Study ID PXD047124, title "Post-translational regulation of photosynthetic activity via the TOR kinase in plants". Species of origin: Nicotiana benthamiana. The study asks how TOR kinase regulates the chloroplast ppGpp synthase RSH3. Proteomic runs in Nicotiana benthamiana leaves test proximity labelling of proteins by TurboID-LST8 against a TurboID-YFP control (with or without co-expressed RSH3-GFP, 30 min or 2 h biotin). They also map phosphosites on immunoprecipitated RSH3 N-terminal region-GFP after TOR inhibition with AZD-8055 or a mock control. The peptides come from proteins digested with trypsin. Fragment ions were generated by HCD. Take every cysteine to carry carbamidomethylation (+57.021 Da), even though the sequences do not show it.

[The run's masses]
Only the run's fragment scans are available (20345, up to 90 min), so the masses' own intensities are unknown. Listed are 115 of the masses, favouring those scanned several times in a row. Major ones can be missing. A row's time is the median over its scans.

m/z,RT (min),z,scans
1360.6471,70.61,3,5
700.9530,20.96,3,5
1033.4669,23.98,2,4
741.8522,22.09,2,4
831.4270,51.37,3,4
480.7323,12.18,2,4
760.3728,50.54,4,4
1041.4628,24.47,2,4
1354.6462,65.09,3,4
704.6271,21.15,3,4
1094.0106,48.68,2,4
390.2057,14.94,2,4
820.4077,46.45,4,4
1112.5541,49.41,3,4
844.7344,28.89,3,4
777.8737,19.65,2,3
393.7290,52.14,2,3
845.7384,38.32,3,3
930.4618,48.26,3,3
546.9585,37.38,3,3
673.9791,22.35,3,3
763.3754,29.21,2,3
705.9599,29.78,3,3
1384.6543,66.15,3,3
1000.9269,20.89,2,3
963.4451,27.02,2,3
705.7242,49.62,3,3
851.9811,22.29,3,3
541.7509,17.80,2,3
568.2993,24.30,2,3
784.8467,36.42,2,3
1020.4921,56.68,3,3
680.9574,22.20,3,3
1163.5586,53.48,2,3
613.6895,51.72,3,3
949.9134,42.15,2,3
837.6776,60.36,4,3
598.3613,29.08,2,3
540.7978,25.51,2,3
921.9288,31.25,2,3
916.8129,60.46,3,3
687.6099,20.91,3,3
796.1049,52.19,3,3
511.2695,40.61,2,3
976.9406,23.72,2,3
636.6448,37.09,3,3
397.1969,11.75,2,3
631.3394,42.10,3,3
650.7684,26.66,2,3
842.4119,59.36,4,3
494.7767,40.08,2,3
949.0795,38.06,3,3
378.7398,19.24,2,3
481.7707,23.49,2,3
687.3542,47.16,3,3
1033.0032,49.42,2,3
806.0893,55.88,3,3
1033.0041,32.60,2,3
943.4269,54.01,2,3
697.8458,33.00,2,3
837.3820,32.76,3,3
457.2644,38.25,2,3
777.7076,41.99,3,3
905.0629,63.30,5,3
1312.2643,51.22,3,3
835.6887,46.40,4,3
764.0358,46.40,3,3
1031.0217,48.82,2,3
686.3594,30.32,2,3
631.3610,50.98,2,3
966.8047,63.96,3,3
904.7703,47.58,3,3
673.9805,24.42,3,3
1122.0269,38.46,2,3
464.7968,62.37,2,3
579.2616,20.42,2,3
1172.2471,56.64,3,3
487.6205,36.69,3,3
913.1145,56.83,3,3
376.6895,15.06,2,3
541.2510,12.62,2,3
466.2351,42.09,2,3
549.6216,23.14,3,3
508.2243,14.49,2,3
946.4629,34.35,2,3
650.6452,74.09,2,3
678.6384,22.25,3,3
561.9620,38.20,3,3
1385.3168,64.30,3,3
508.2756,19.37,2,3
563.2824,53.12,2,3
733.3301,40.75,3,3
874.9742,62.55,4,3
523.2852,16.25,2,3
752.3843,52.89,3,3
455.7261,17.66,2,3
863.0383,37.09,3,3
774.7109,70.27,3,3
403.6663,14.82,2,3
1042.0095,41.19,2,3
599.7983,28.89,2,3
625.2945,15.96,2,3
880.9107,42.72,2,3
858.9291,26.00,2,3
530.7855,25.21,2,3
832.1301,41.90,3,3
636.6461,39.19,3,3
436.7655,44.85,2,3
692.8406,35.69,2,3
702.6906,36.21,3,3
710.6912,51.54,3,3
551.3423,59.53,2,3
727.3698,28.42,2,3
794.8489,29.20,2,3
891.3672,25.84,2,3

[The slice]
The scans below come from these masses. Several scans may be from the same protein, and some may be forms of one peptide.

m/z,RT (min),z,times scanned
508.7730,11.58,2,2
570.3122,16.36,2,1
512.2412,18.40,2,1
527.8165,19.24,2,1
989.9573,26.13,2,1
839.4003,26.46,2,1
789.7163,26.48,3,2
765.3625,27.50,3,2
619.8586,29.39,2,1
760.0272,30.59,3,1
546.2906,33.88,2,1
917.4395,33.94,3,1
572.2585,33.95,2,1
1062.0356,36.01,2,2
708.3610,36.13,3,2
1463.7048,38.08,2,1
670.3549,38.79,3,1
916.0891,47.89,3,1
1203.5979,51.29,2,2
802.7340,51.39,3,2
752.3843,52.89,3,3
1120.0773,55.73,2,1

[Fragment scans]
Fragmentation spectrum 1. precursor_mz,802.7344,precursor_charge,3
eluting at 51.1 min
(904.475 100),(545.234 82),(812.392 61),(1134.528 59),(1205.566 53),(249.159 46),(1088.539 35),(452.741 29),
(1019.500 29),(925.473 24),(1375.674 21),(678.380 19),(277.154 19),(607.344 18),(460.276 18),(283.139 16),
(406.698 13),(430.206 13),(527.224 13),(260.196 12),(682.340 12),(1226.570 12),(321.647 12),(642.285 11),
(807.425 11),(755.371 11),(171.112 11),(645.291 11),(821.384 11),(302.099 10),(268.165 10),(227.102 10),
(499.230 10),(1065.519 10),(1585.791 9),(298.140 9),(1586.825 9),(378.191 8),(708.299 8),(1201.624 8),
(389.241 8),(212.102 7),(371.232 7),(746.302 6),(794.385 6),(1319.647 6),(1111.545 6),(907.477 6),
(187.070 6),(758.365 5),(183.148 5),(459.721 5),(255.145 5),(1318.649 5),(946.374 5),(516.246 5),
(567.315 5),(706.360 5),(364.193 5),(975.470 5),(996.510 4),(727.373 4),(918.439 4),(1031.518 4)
Assignments: 260.196 is y2 +LK, 389.241 is y3 +E, 460.276 is y4 +A, 607.344 is y5 +F, 678.380 is y6 +A, 807.425 is y7 +E, 904.475 is y8 +P, 452.741 is y8 2+, 1019.500 is y9 +D, 1134.528 is y10 +D, 1205.566 is y11 +A, 1318.649 is y12 +L, 1375.674 is y13 +G, 1065.519 is y21 2+, 277.154 is b2 +IY, 706.360 is b7, 821.384 is b8 +D, 918.439 is b9 +P, 1031.518 is b10 +L, 1088.539 is b11 +G, 1201.624 is b12 +L, 371.232 is y3-H2O, 249.159 is a2, 171.112 is internal-LG, 187.070 is internal-AD, 212.102 is internal-PGG, 227.102 is internal-PE, 268.165 is internal-PLG, 283.139 is internal-PGGA, 298.140 is internal-PEA, 302.099 is internal-ADD, 430.206 is internal-PGGAF, 516.246 is internal-PEAFA, 545.234 is internal-PGGAFD, 567.315 is internal-PLGLAD, 645.291 is internal-PEAFAE, 1319.647 is y12 iso1
Peptide: IYPGGAFDPLGLADDPEAFAELK (prob. 0.99)
Source protein: Chlorophyll a-b binding protein 36, chloroplastic (CAB36, P27494, Nicotiana tabacum)

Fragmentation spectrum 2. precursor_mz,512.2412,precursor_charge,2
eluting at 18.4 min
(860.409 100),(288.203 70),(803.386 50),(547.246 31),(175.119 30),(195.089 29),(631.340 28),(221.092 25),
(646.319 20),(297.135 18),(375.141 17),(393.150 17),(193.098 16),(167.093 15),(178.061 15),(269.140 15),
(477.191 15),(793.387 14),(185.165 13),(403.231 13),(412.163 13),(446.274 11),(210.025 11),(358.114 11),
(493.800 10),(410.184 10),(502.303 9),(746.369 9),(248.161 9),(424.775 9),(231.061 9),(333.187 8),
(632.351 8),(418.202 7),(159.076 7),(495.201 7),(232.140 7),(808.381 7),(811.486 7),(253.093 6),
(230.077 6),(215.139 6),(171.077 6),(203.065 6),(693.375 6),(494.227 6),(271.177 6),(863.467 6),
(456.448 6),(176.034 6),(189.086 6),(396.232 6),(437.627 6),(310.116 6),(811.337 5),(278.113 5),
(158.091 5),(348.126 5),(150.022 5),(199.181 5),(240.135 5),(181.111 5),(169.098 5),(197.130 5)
Assignments: 175.119 is y1 +R, 288.203 is y2 +L, 403.231 is y3 +D, 502.303 is y4 +V, 631.340 is y5 +E, 746.369 is y6 +D, 803.386 is y7 +G, 860.409 is y8 +G, 221.092 is b2 +YG, 278.113 is b3 +G, 158.091 is y1-NH3, 271.177 is y2-NH3, 193.098 is a2, 230.077 is internal-GGD
Peptide: YGGDEVDLR (prob. 0.99)
Source protein: Annexin (LOC104235316, A0A1U7XCG9, Nicotiana sylvestris)

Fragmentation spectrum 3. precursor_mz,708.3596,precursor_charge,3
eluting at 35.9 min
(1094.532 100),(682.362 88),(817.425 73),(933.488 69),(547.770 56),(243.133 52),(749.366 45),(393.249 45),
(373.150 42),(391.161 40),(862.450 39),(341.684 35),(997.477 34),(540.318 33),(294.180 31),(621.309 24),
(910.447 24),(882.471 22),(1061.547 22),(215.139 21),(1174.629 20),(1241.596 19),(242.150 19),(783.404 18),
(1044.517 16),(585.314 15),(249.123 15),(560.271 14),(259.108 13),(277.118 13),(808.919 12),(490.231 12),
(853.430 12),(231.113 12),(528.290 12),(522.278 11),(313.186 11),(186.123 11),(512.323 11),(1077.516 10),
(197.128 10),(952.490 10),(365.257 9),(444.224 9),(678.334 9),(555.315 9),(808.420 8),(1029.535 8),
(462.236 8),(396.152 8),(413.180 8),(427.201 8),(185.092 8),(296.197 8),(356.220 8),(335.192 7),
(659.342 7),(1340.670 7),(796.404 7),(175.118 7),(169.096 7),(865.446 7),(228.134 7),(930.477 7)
Assignments: 175.118 is y1 +R, 528.290 is y4 +PQQ, 585.314 is y5 +G, 682.362 is y6 +P, 341.684 is y6 2+, 796.404 is y7 +N, 853.430 is y8 +G, 910.447 is y9 +G, 997.477 is y10 +S, 1094.532 is y11 +P, 547.770 is y11 2+, 1241.596 is y12 +F, 621.309 is y12 2+, 1340.670 is y13 +V, 817.425 is y16 2+ +PPV, 277.118 is b2 +EF, 391.161 is b3 +N, 490.231 is b4 +V, 783.404 is b7 +PPV, 882.471 is b8 +V, 1029.535 is b9 +F, 1077.516 is y11-NH3, 808.420 is y16-H2O 2+, 808.919 is y16-NH3 2+, 259.108 is b2-H2O, 373.150 is b3-H2O, 865.446 is b8-NH3, 249.123 is a2, 462.236 is a4, 185.092 is internal-PS, 197.128 is internal-VP, 294.180 is internal-VPP, 296.197 is internal-PVV, 393.249 is internal-VPPV, 413.180 is internal-PSGGN, 540.318 is internal-PPVVF
Peptide: EFNVPPVVFPSGGNPGPQQR (prob. 0.99)
Source protein: Protein YIP (LOC104238486, A0A1U7XGE6, Nicotiana sylvestris)
Likely interfering peptide: LEIQAIADDITSK (2+, m/z 708.88): 243.133 is b2, 335.192 is y3, 356.220 is b3, 555.315 is b5, 678.334 is y6, 749.366 is y7, 862.450 is y8, 933.488 is y9, 1061.547 is y10, 1174.629 is y11

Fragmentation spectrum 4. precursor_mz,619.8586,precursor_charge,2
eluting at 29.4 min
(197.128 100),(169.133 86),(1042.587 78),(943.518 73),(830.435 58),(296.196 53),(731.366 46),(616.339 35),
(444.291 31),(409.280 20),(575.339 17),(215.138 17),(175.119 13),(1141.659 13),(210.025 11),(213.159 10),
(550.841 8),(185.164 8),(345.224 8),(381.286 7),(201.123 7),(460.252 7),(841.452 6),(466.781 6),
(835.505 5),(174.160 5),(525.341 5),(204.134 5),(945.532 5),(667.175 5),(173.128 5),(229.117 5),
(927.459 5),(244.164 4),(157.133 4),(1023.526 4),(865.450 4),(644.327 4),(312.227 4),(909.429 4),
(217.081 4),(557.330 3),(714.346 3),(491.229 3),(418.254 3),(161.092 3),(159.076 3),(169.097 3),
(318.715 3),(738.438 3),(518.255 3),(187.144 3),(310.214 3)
Assignments: 175.119 is y1 +R, 444.291 is y4 +GIV, 616.339 is y6 +GD, 731.366 is y7 +D, 830.435 is y8 +V, 943.518 is y9 +L, 1042.587 is y10 +V, 1141.659 is y11 +V, 197.128 is b2 +PV, 296.196 is b3 +V, 409.280 is b4 +L, 714.346 is y7-NH3, 169.133 is a2, 381.286 is a4, 185.164 is internal-VL-CO, 213.159 is internal-VL, 312.227 is internal-VVL
Peptide: PVVLVDGDGIVR (prob. 0.99)
Source protein: Photosystem II CP47 reaction center protein (psbB, Q3C1K3, Nicotiana sylvestris)

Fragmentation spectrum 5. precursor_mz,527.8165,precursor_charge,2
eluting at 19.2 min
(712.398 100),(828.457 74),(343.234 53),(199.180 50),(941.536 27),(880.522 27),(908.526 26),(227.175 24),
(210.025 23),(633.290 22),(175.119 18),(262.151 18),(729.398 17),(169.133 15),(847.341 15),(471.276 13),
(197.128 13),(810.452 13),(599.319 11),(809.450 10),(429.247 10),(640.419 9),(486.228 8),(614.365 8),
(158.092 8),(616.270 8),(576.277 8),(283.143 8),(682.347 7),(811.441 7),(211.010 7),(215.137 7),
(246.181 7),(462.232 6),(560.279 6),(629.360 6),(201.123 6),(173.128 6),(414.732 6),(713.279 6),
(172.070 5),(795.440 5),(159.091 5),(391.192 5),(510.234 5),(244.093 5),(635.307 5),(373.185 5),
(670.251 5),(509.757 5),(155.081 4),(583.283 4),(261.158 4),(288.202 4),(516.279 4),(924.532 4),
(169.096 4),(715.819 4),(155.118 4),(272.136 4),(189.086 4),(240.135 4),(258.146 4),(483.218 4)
Assignments: 246.181 is y2 +VK, 343.234 is y3 +P, 614.365 is y5 +RD, 828.457 is y7 +VD, 414.732 is y7 2+, 941.536 is y8 +L, 471.276 is y8 2+, 227.175 is b2 +IL, 712.398 is b6, 809.450 is b7 +P, 908.526 is b8 +V, 810.452 is y7-H2O, 199.180 is a2, 880.522 is a8, 169.133 is internal-PV-CO, 197.128 is internal-PV, 272.136 is internal-DR, 486.228 is internal-VDRD
Peptide: ILVDRDPVK (prob. 0.99)
Source protein: Photosystem I P700 chlorophyll a apoprotein A1 (psaA, Q3C1H8, Nicotiana sylvestris)

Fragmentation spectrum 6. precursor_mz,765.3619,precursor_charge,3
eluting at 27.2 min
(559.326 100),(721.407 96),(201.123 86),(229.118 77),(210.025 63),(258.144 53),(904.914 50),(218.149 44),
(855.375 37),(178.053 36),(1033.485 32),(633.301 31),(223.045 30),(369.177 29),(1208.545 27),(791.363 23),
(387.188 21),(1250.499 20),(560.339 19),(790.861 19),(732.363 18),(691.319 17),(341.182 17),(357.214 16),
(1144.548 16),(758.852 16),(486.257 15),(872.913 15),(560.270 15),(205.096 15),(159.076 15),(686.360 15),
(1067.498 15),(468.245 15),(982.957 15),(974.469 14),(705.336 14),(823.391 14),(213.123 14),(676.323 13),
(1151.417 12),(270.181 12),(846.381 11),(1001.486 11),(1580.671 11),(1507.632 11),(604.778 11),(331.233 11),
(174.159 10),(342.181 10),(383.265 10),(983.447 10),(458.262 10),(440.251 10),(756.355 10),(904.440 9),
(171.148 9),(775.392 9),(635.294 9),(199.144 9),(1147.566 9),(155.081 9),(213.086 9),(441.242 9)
Assignments: 218.149 is y2 +AK, 331.233 is y3 +I, 559.326 is y5 +PM, 974.469 is y8 +HYD, 1208.545 is y10 +SM[Oxidation], 604.778 is y10 2+, 790.861 is y14 2+, 855.375 is y15 2+ +E, 904.914 is y16 2+ +V, 982.957 is y18 2+ +GV, 1033.485 is y19 2+ +T, 229.118 is b2 +VE, 387.188 is b4 +TG, 486.257 is b5 +V, 1144.548 is y10-CH4SO, 846.381 is y15-H2O 2+, 872.913 is y16-CH4SO 2+, 1001.486 is y19-CH4SO 2+, 369.177 is b4-H2O, 468.245 is b5-H2O, 201.123 is a2, 458.262 is a5, 159.076 is internal-TG, 171.148 is internal-VV-CO, 199.144 is internal-VV, 213.086 is internal-DP, 258.144 is internal-TGV, 357.214 is internal-TGVV, 791.363 is y14 2+ iso1
Peptide: VETGVVEGDTVSM[Oxidation]HYDPMIAK (prob. 0.99)
Source protein: Methylcrotonoyl-CoA carboxylase subunit alpha, mitochondrial (LOC104216169, A0A1U7VDQ2, Nicotiana sylvestris)

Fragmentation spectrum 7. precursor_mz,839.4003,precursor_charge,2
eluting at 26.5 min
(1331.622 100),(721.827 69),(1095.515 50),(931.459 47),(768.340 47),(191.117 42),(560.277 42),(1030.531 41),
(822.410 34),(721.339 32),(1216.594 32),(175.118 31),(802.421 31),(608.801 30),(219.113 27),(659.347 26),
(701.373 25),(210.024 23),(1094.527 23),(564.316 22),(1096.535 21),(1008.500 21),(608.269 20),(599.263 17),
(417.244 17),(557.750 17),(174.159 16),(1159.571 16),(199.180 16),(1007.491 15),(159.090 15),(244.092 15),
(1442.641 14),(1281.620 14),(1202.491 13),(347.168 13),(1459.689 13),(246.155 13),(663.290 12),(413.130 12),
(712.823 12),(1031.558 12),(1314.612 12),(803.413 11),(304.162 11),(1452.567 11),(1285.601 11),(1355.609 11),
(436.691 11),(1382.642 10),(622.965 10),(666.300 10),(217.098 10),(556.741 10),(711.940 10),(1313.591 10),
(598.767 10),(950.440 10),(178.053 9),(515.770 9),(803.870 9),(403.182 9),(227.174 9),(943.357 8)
Assignments: 175.118 is y1 +R, 304.162 is y2 +E, 417.244 is y3 +I, 564.316 is y4 +F, 701.373 is y5 +H, 802.421 is y6 +T, 931.459 is y7 +E, 1030.531 is y8 +V, 515.770 is y8 2+, 1159.571 is y9 +E, 1216.594 is y10 +G, 608.801 is y10 2+, 1331.622 is y11 +N[Deamidated], 1459.689 is y12 +Q, 803.870 is y13 2+ +F, 219.113 is b2 +AF, 347.168 is b3 +Q, 557.750 is b10 2+, 1314.612 is y11-NH3, 1442.641 is y12-NH3, 721.339 is y12-H2O 2+, 721.827 is y12-NH3 2+, 191.117 is a2, 244.092 is internal-QN[Deamidated]
Peptide: AFQN[Deamidated]GEVETHFIER (prob. 0.99)
Source protein: Methylcrotonoyl-CoA carboxylase subunit alpha, mitochondrial (LOC104216169, A0A1U7VDQ2, Nicotiana sylvestris)

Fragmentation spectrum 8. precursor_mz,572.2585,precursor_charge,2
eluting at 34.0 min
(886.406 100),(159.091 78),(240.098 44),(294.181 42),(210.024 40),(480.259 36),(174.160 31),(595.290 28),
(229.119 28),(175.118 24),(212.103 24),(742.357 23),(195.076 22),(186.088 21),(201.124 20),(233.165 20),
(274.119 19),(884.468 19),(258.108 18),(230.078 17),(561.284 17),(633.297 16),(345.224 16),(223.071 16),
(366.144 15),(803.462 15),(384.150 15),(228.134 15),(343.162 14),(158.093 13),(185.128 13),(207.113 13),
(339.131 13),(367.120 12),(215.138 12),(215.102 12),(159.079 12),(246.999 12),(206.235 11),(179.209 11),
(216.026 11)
Assignments: 294.181 is y2 +FK, 480.259 is y3 +W, 595.290 is y4 +D, 742.357 is y5 +F, 886.406 is y7 +GS, 258.108 is b2 +EQ, 240.098 is b2-H2O, 384.150 is b4-H2O, 158.093 is internal-QG-CO, 186.088 is internal-QG, 159.091 is imm(W)
Peptide: EQGSFDWFK (prob. 0.99)
Source protein: Respiratory burst oxidase homolog protein C (LOC107774415, A0A1S3YBQ2, Nicotiana tabacum)

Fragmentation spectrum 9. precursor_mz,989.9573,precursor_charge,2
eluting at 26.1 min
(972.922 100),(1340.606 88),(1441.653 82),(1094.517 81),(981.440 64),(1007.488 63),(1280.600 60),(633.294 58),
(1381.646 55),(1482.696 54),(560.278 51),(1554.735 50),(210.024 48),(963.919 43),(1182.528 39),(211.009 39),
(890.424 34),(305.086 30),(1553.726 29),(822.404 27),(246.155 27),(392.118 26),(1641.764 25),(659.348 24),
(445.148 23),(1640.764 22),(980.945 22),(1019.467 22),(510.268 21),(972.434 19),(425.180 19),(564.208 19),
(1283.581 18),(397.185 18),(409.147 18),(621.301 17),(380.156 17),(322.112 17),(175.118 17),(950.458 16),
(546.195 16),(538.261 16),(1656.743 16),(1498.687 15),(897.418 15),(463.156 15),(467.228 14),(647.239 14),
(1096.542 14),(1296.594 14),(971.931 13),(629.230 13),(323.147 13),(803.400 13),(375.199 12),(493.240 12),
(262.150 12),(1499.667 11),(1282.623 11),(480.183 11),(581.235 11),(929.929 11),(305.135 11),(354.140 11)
Assignments: no ion series assigned
Peptide: not identified

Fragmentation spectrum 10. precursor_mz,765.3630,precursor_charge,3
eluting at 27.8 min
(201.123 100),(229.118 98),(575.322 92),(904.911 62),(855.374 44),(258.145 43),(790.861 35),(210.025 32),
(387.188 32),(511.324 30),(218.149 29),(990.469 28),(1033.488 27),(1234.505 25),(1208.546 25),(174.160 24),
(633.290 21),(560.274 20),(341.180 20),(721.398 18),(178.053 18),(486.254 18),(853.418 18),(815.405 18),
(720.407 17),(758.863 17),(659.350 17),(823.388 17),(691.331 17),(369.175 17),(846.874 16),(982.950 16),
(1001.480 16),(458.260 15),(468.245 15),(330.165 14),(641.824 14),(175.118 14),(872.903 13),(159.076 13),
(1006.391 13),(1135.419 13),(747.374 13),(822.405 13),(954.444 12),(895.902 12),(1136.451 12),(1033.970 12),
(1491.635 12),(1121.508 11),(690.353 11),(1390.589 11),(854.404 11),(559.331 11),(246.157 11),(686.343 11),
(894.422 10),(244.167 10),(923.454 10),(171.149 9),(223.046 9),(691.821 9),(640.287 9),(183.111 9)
Same precursor as scan 6. A modification may sit on another residue here, which would move the fragments between the two sites. The peaks in common include that scan's b5, y2, y10, y14 2+, y15 2+, y16 2+, y18 2+ and y19 2+.
Assignments: 218.149 is y2 +AK, 575.322 is y5 +PM[Oxidation]I, 690.353 is y6 +D, 853.418 is y7 +Y, 990.469 is y8 +H, 1121.508 is y9 +M, 1208.546 is y10 +S, 790.861 is y14 2+, 855.374 is y15 2+ +E, 904.911 is y16 2+ +V, 954.444 is y17 2+ +V, 982.950 is y18 2+ +G, 1033.488 is y19 2+ +T, 229.118 is b2 +VE, 330.165 is b3 +T, 387.188 is b4 +G, 486.254 is b5 +V, 511.324 is y5-CH4SO, 846.874 is y15-NH3 2+, 895.902 is y16-H2O 2+, 1001.480 is y19-CH4SO 2+, 369.175 is b4-H2O, 468.245 is b5-H2O, 201.123 is a2, 458.260 is a5, 159.076 is internal-TG, 258.145 is internal-TGV
Peptide: VETGVVEGDTVSMHYDPM[Oxidation]IAK (prob. 0.99)
Source protein: Methylcrotonoyl-CoA carboxylase subunit alpha, mitochondrial (LOC104216169, A0A1U7VDQ2, Nicotiana sylvestris)

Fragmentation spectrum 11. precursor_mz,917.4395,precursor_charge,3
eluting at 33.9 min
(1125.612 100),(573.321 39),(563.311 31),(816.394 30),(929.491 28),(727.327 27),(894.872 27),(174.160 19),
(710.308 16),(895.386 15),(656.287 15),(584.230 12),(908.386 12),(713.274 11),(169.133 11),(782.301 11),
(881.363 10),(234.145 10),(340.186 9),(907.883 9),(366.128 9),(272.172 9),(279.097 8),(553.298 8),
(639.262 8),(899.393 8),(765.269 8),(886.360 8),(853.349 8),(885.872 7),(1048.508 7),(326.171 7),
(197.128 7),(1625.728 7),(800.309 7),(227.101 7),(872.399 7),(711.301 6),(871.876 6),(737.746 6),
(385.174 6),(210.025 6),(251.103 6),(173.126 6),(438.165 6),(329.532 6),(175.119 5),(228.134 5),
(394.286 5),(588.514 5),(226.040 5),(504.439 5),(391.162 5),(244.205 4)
Assignments: no ion series assigned
Peptide: not identified

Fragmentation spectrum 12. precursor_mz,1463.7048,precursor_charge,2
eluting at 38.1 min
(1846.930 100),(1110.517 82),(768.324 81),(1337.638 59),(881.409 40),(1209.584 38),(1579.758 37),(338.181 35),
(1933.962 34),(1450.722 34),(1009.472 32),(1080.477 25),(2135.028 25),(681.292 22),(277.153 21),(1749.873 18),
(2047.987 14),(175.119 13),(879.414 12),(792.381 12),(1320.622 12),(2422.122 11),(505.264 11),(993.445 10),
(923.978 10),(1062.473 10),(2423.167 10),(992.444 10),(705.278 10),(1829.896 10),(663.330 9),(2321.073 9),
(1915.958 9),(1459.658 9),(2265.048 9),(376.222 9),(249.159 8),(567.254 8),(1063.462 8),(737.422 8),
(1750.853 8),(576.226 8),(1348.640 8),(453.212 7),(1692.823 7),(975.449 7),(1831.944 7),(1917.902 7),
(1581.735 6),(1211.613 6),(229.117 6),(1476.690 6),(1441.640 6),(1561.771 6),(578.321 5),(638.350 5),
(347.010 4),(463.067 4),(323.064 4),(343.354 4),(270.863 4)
Assignments: 175.119 is y1 +R, 338.181 is y2 +Y, 453.212 is y3 +D, 567.254 is y4 +N, 681.292 is y5 +N, 768.324 is y6 +S, 881.409 is y7 +L, 1009.472 is y8 +Q, 1110.517 is y9 +T, 1209.584 is y10 +V, 1337.638 is y11 +Q, 1450.722 is y12 +I, 1579.758 is y13 +E, 1692.823 is y14 +L, 1749.873 is y15 +G, 1846.930 is y16 +P, 923.978 is y16 2+, 1933.962 is y17 +S, 2047.987 is y18 +N, 2135.028 is y19 +S, 2321.073 is y21 +GE, 2422.122 is y22 +T, 277.153 is b2 +YL, 376.222 is b3 +V, 505.264 is b4 +E, 663.330 is b6 +TG, 792.381 is b7 +E, 879.414 is b8 +S, 993.445 is b9 +N, 1080.477 is b10 +S, 1476.690 is b14, 992.444 is y8-NH3, 1320.622 is y11-NH3, 1561.771 is y13-H2O, 1829.896 is y16-NH3, 1915.958 is y17-H2O, 975.449 is b9-H2O, 1062.473 is b10-H2O, 1063.462 is b10-NH3, 1459.658 is b14-NH3, 249.159 is a2, 229.117 is internal-VE, 638.350 is internal-PGLEIQ
Peptide: YLVETGESNSPGLEIQVTQLSNNDYR (prob. 0.99)
Source protein: Methylcrotonoyl-CoA carboxylase subunit alpha, mitochondrial (LOC104216169, A0A1U7VDQ2, Nicotiana sylvestris)

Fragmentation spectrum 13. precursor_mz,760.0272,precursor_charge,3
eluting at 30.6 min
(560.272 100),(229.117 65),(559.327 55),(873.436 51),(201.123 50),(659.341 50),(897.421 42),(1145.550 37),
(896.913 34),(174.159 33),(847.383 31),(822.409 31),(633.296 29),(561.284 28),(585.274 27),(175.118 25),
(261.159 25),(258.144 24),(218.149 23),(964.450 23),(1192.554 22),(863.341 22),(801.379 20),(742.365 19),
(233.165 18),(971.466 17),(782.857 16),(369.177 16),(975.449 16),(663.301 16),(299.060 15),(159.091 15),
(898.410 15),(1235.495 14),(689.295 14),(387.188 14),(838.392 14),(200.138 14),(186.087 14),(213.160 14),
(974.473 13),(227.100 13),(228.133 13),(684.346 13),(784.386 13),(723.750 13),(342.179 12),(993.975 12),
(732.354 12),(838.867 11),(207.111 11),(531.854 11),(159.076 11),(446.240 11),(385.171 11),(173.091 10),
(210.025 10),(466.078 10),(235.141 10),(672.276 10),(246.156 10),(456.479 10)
Compared with scan 6, this peptide measures about 16.00 Da lighter. The peaks in common include scan 6's b2, b4, y2, y5 and y8. Shifted by that mass, divided by the ion's charge: scan 6's y10 to 1192.554, y14 2+ to 782.857, y15 2+ to 847.383, y16 2+ to 896.913.
Assignments: 218.149 is y2 +AK, 559.327 is y5 +PMI, 974.473 is y8 +HYD, 1192.554 is y10 +SM, 782.857 is y14 2+, 847.383 is y15 2+ +E, 896.913 is y16 2+ +V, 229.117 is b2 +VE, 387.188 is b4 +TG, 200.138 is y2-H2O, 838.867 is y15-NH3 2+, 369.177 is b4-H2O, 201.123 is a2, 258.144 is internal-TGV, 897.421 is y16 2+ iso1
Peptide: VETGVVEGDTVSMHYDPMIAK (prob. 0.90)
Source protein: Methylcrotonoyl-CoA carboxylase subunit alpha, mitochondrial (LOC104216169, A0A1U7VDQ2, Nicotiana sylvestris)

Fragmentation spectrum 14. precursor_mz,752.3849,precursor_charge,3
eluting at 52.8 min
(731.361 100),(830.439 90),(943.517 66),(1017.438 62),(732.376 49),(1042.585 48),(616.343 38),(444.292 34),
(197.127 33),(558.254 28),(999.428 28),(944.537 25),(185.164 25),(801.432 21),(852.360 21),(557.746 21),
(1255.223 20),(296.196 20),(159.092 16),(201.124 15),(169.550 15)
Compared with scan 4, this peptide measures about 1016.43 Da heavier. Shared peaks include scan 4's y4, y6, y7, y8, y9 and y10.
Assignments: 444.292 is y4, 616.343 is y6 +GD, 731.361 is y7 +D, 830.439 is y8 +V, 943.517 is y9 +L, 1042.585 is y10 +V, 1017.438 is b8, 852.360 is b7-H2O, 999.428 is b8-H2O, 197.127 is internal-PV, 296.196 is internal-PVV
Peptide: M[Oxidation]PTFFETFPVVLVDGDGIVR (prob. 0.90)
Source protein: Photosystem II CP47 reaction center protein (psbB, Q3C1K3, Nicotiana sylvestris)

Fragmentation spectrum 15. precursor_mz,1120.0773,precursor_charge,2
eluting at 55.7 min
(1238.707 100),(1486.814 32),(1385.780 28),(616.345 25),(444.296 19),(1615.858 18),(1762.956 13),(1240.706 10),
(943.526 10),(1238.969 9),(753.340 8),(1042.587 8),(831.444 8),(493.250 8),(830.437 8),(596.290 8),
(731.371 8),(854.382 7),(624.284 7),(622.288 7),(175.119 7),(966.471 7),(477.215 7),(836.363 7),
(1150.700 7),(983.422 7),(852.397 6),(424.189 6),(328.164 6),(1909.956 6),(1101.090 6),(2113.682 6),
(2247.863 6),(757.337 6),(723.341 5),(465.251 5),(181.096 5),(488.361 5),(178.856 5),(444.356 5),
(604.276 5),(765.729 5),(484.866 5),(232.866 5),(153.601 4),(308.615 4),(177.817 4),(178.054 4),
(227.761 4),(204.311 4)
Relative to scan 14, this peptide measures about 15.99 Da lighter. Shared peaks include that scan's y4, y6, y7, y8, y9 and y10.
Assignments: 175.119 is y1 +R, 444.296 is y4 +GIV, 616.345 is y6 +GD, 731.371 is y7 +D, 830.437 is y8 +V, 943.526 is y9 +L, 1042.587 is y10 +V, 1238.707 is y12 +PV, 1385.780 is y13 +F, 1486.814 is y14 +T, 1615.858 is y15 +E, 1762.956 is y16 +F, 477.215 is b4, 624.284 is b5 +F, 753.340 is b6 +E, 854.382 is b7 +T, 836.363 is b7-H2O, 983.422 is b8-H2O, 596.290 is a5, 424.189 is internal-FFE, 622.288 is internal-PTFFE, 723.341 is internal-PTFFET, 831.444 is y8 iso1
Peptide: MPTFFETFPVVLVDGDGIVR (prob. 0.99)
Source protein: Photosystem II CP47 reaction center protein (psbB, Q3C1K3, Nicotiana sylvestris)

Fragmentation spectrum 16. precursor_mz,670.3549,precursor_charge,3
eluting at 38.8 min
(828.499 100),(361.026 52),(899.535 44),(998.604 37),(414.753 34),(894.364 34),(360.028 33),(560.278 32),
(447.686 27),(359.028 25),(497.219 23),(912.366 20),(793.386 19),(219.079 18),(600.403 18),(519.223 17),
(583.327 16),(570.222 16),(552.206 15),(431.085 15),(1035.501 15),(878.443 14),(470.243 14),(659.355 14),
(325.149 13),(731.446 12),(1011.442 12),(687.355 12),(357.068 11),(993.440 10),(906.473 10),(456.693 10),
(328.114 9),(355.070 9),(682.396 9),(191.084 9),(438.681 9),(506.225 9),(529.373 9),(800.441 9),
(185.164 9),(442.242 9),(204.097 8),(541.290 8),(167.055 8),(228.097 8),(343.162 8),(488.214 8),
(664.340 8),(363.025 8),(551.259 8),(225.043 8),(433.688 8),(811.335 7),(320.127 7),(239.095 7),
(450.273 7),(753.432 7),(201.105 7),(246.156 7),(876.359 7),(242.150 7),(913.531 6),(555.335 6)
Assignments: 529.373 is y5, 600.403 is y6 +A, 731.446 is y7 +M, 828.499 is y8 +P, 414.753 is y8 2+, 899.535 is y9 +A, 450.273 is y9 2+, 998.604 is y10 +V, 219.079 is b2 +M[Oxidation]A, 320.127 is b3 +T, 570.222 is b5 +SY, 811.335 is b8 +PSG, 1011.442 is b10 +TV, 343.162 is b4-CH4SO, 506.225 is b5-CH4SO, 552.206 is b5-H2O, 894.364 is b9-H2O, 993.440 is b10-H2O, 191.084 is a2, 242.150 is internal-AGL, 470.243 is internal-PMAGL, 583.327 is internal-PMAGLL
Peptide: M[Oxidation]ATSYPSGTVVAPMAGLLVK (prob. 0.99)
Source protein: Methylcrotonoyl-CoA carboxylase subunit alpha, mitochondrial (LOC104216169, A0A1U7VDQ2, Nicotiana sylvestris)

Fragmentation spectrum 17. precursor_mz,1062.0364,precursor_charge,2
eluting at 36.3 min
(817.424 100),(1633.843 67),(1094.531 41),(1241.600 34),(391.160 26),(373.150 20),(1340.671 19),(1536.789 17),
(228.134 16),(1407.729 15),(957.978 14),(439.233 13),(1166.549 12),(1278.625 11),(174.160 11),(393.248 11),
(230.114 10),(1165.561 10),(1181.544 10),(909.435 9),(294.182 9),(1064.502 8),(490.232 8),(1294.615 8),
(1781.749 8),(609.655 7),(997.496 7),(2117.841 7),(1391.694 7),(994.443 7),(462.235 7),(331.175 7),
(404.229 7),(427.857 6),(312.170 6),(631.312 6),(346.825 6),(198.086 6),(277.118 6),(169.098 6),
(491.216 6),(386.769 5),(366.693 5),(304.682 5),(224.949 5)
The same neutral mass as scan 3, at another charge and at about the same time. The peaks in common include that scan's b2, b3, b4, y11, y12, y13 and y16 2+.
Assignments: 1094.531 is y11, 1241.600 is y12 +F, 1340.671 is y13 +V, 1536.789 is y15 +PV, 1633.843 is y16 +P, 817.424 is y16 2+, 277.118 is b2 +EF, 391.160 is b3 +N, 490.232 is b4 +V, 373.150 is b3-H2O, 462.235 is a4, 294.182 is internal-VPP, 393.248 is internal-VPPV
Peptide: EFNVPPVVFPSGGNPGPQQR (prob. 0.90)
Source protein: Protein YIP (LOC104238486, A0A1U7XGE6, Nicotiana sylvestris)

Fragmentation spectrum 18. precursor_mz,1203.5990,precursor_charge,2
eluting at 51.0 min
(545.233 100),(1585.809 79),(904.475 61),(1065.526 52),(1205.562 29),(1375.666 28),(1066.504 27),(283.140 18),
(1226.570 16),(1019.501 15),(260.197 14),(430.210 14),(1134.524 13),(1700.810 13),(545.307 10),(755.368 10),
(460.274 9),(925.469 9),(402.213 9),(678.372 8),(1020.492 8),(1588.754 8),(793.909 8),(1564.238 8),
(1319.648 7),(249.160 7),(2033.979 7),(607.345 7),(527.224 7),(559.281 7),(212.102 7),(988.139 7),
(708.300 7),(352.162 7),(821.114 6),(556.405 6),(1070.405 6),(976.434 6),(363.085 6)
The same neutral mass as scan 1, in a different charge state and at about the same time. Shared peaks include that scan's y5, y6, y8, y9, y10, y11, y13 and y21 2+.
Assignments: 260.197 is y2 +LK, 460.274 is y4 +AE, 607.345 is y5 +F, 678.372 is y6 +A, 904.475 is y8 +PE, 1019.501 is y9 +D, 1134.524 is y10 +D, 1205.562 is y11 +A, 1375.666 is y13 +GL, 1585.809 is y15 +PL, 1700.810 is y16 +D, 1065.526 is y21 2+, 559.281 is b6, 249.160 is a2, 212.102 is internal-PGG, 283.140 is internal-PGGA, 545.233 is internal-PGGAFD
Peptide: IYPGGAFDPLGLADDPEAFAELK (prob. 0.99)
Source protein: Chlorophyll a-b binding protein 36, chloroplastic (CAB36, P27494, Nicotiana tabacum)

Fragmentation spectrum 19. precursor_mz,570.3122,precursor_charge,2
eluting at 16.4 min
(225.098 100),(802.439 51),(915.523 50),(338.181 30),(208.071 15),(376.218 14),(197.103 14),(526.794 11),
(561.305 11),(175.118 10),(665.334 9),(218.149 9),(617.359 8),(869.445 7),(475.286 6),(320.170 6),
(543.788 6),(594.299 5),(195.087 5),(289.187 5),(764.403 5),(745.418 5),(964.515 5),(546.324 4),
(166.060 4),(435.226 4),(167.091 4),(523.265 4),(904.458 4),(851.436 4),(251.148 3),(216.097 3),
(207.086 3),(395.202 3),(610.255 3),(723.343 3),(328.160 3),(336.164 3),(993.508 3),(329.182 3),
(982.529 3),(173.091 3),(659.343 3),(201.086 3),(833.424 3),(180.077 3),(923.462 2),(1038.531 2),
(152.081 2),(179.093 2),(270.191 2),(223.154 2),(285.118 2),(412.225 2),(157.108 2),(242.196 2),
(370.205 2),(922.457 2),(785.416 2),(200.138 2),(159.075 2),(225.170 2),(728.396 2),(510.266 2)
Assignments: 218.149 is y2 +AK, 289.187 is y3 +A, 376.218 is y4 +S, 475.286 is y5 +V, 546.324 is y6 +A, 617.359 is y7 +A, 745.418 is y8 +Q, 802.439 is y9 +G, 915.523 is y10 +L, 526.794 is y11 2+ +H, 225.098 is b2 +SH, 338.181 is b3 +L, 395.202 is b4 +G, 523.265 is b5 +Q, 594.299 is b6 +A, 665.334 is b7 +A, 764.403 is b8 +V, 851.436 is b9 +S, 993.508 is b11 +AA, 200.138 is y2-H2O, 728.396 is y8-NH3, 785.416 is y9-NH3, 207.086 is b2-H2O, 320.170 is b3-H2O, 833.424 is b9-H2O, 904.458 is b10-H2O, 197.103 is a2, 561.305 is parent-H2O 2+, 159.075 is internal-SA, 223.154 is internal-HL-CO, 251.148 is internal-HL, 328.160 is internal-GQAA, 329.182 is internal-AAVS, 370.205 is internal-LGQA
Peptide: SHLGQAAVSAAK (prob. 0.99)
Source protein: Methylcrotonoyl-CoA carboxylase subunit alpha, mitochondrial (LOC104216169, A0A1U7VDQ2, Nicotiana sylvestris)

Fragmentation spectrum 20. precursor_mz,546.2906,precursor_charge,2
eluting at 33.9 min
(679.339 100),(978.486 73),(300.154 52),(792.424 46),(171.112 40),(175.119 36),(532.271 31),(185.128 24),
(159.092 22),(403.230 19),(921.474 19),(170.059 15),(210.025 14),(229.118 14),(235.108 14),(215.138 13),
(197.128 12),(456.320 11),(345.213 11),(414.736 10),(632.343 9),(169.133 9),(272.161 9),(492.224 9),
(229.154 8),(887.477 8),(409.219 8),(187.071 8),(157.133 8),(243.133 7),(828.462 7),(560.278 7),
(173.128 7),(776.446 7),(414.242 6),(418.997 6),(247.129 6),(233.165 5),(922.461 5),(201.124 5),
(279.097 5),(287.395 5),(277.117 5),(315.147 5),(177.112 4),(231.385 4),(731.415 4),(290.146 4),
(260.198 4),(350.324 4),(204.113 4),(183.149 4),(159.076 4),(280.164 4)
Assignments: 175.119 is y1 +R, 290.146 is y2 +D, 403.230 is y3 +L, 532.271 is y4 +E, 679.339 is y5 +F, 792.424 is y6 +I, 921.474 is y7 +E, 978.486 is y8 +G, 171.112 is b2 +LG, 300.154 is b3 +E, 272.161 is a3, 159.076 is internal-GE-CO, 187.071 is internal-GE, 201.124 is internal-LD-CO, 215.138 is internal-EI-CO, 229.118 is internal-LD, 243.133 is internal-EI, 277.117 is internal-FE
Peptide: LGEIFELDR (prob. 0.99)
Source protein: Photosystem II CP47 reaction center protein (psbB, Q3C1K3, Nicotiana sylvestris)

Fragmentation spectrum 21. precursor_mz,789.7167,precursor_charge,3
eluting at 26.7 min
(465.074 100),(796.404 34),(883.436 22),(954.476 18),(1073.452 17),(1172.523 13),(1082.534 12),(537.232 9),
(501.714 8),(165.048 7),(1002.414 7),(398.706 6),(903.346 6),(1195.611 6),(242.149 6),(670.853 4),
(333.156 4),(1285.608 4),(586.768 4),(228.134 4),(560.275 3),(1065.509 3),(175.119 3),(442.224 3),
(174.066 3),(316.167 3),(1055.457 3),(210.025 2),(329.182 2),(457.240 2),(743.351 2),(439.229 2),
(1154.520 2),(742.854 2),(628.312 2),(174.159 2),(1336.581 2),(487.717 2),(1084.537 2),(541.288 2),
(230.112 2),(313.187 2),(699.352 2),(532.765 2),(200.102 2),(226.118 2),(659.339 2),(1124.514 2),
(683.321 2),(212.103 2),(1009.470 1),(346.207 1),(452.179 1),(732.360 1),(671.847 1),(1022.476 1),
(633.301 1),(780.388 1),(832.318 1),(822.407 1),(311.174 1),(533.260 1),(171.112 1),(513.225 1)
Assignments: no ion series assigned
Peptide: unidentified

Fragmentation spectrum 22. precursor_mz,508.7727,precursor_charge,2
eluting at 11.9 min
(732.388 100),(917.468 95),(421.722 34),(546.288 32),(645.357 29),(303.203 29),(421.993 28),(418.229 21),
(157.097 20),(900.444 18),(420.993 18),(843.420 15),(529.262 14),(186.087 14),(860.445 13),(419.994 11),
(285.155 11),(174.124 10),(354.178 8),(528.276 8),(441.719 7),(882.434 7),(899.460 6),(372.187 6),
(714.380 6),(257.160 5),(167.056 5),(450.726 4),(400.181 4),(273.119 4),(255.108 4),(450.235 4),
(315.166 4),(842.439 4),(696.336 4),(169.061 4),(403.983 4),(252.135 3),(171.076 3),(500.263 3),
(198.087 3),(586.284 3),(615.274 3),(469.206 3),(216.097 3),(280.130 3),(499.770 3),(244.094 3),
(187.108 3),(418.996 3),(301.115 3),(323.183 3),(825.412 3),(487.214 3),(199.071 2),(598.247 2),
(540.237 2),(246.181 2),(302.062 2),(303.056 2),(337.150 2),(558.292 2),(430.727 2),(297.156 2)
Assignments: 246.181 is y2 +VK, 303.203 is y3 +G, 418.229 is y4 +D, 546.288 is y5 +Q, 645.357 is y6 +V, 323.183 is y6 2+, 732.388 is y7 +S, 860.445 is y8 +Q, 430.727 is y8 2+, 917.468 is y9 +G, 157.097 is b2 +VG, 285.155 is b3 +Q, 372.187 is b4 +S, 528.276 is y5-H2O, 529.262 is y5-NH3, 714.380 is y7-H2O, 842.439 is y8-H2O, 843.420 is y8-NH3, 421.722 is y8-H2O 2+, 899.460 is y9-H2O, 900.444 is y9-NH3, 450.235 is y9-H2O 2+, 450.726 is y9-NH3 2+, 354.178 is b4-H2O, 696.336 is b7-H2O, 257.160 is a3, 499.770 is parent-H2O 2+, 500.263 is parent-NH3 2+, 186.087 is internal-GQ, 187.108 is internal-SV, 198.087 is internal-QS-H2O, 216.097 is internal-QS, 244.094 is internal-QD, 255.108 is internal-GQS-H2O, 273.119 is internal-GQS, 297.156 is internal-QSV-H2O, 301.115 is internal-QDG, 315.166 is internal-QSV, 400.181 is internal-VQDG
Peptide: VGQSVQDGVK (prob. 0.99)
Source protein: Methylcrotonoyl-CoA carboxylase subunit alpha, mitochondrial (LOC104216169, A0A1U7VDQ2, Nicotiana sylvestris)

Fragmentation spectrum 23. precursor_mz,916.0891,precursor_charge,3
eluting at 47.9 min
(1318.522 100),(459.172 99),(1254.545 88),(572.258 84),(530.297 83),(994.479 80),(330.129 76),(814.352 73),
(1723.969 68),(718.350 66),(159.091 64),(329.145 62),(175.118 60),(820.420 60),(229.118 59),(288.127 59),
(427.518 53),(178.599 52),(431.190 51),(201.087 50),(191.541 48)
Assignments: no ion series assigned
Peptide: no confident match

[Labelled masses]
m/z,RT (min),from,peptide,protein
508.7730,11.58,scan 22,VGQSVQDGVK,"Methylcrotonoyl-CoA carboxylase subunit alpha, mitochondrial (A0A1U7VDQ2)"
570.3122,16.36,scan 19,SHLGQAAVSAAK,"Methylcrotonoyl-CoA carboxylase subunit alpha, mitochondrial (A0A1U7VDQ2)"
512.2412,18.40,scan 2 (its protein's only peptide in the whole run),YGGDEVDLR,Annexin (A0A1U7XCG9) (rests on one peptide)
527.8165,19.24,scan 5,ILVDRDPVK,psaA
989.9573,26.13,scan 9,unknown,-
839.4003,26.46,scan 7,AFQN[Deamidated]GEVETHFIER,"Methylcrotonoyl-CoA carboxylase subunit alpha, mitochondrial (A0A1U7VDQ2)"
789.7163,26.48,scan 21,unknown,-
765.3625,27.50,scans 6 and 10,VETGVVEGDTVSM[Oxidation]HYDPMIAK,"Methylcrotonoyl-CoA carboxylase subunit alpha, mitochondrial (A0A1U7VDQ2)"
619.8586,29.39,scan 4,PVVLVDGDGIVR,psbB
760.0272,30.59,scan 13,VETGVVEGDTVSMHYDPMIAK,"Methylcrotonoyl-CoA carboxylase subunit alpha, mitochondrial (A0A1U7VDQ2)"
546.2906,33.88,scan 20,LGEIFELDR,psbB
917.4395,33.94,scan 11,unknown,-
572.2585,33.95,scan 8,EQGSFDWFK,Respiratory burst oxidase homolog protein C (A0A1S3YBQ2)
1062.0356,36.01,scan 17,EFNVPPVVFPSGGNPGPQQR,Protein YIP (A0A1U7XGE6)
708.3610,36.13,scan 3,EFNVPPVVFPSGGNPGPQQR,Protein YIP (A0A1U7XGE6)
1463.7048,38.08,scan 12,YLVETGESNSPGLEIQVTQLSNNDYR,"Methylcrotonoyl-CoA carboxylase subunit alpha, mitochondrial (A0A1U7VDQ2)"
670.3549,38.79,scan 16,M[Oxidation]ATSYPSGTVVAPMAGLLVK,"Methylcrotonoyl-CoA carboxylase subunit alpha, mitochondrial (A0A1U7VDQ2)"
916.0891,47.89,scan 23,unknown,-
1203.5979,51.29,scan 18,IYPGGAFDPLGLADDPEAFAELK,CAB36
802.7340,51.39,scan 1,IYPGGAFDPLGLADDPEAFAELK,CAB36
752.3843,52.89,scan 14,M[Oxidation]PTFFETFPVVLVDGDGIVR,psbB
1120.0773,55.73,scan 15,MPTFFETFPVVLVDGDGIVR,psbB

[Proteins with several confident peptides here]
- Scans 4, 14, 15 and 20: 3 peptides of Photosystem II CP47 reaction center protein (psbB, Q3C1K3, Nicotiana sylvestris). These scans cover residues 359-378 and 426-434 of its 508 residues.
- Scans 6, 7, 10, 12, 13, 16, 19 and 22: 6 peptides of Methylcrotonoyl-CoA carboxylase subunit alpha, mitochondrial (LOC104216169, A0A1U7VDQ2, Nicotiana sylvestris). These scans cover residues 290-301, 407-427, 469-482, 578-603, 658-677 and 719-728 of its 734 residues.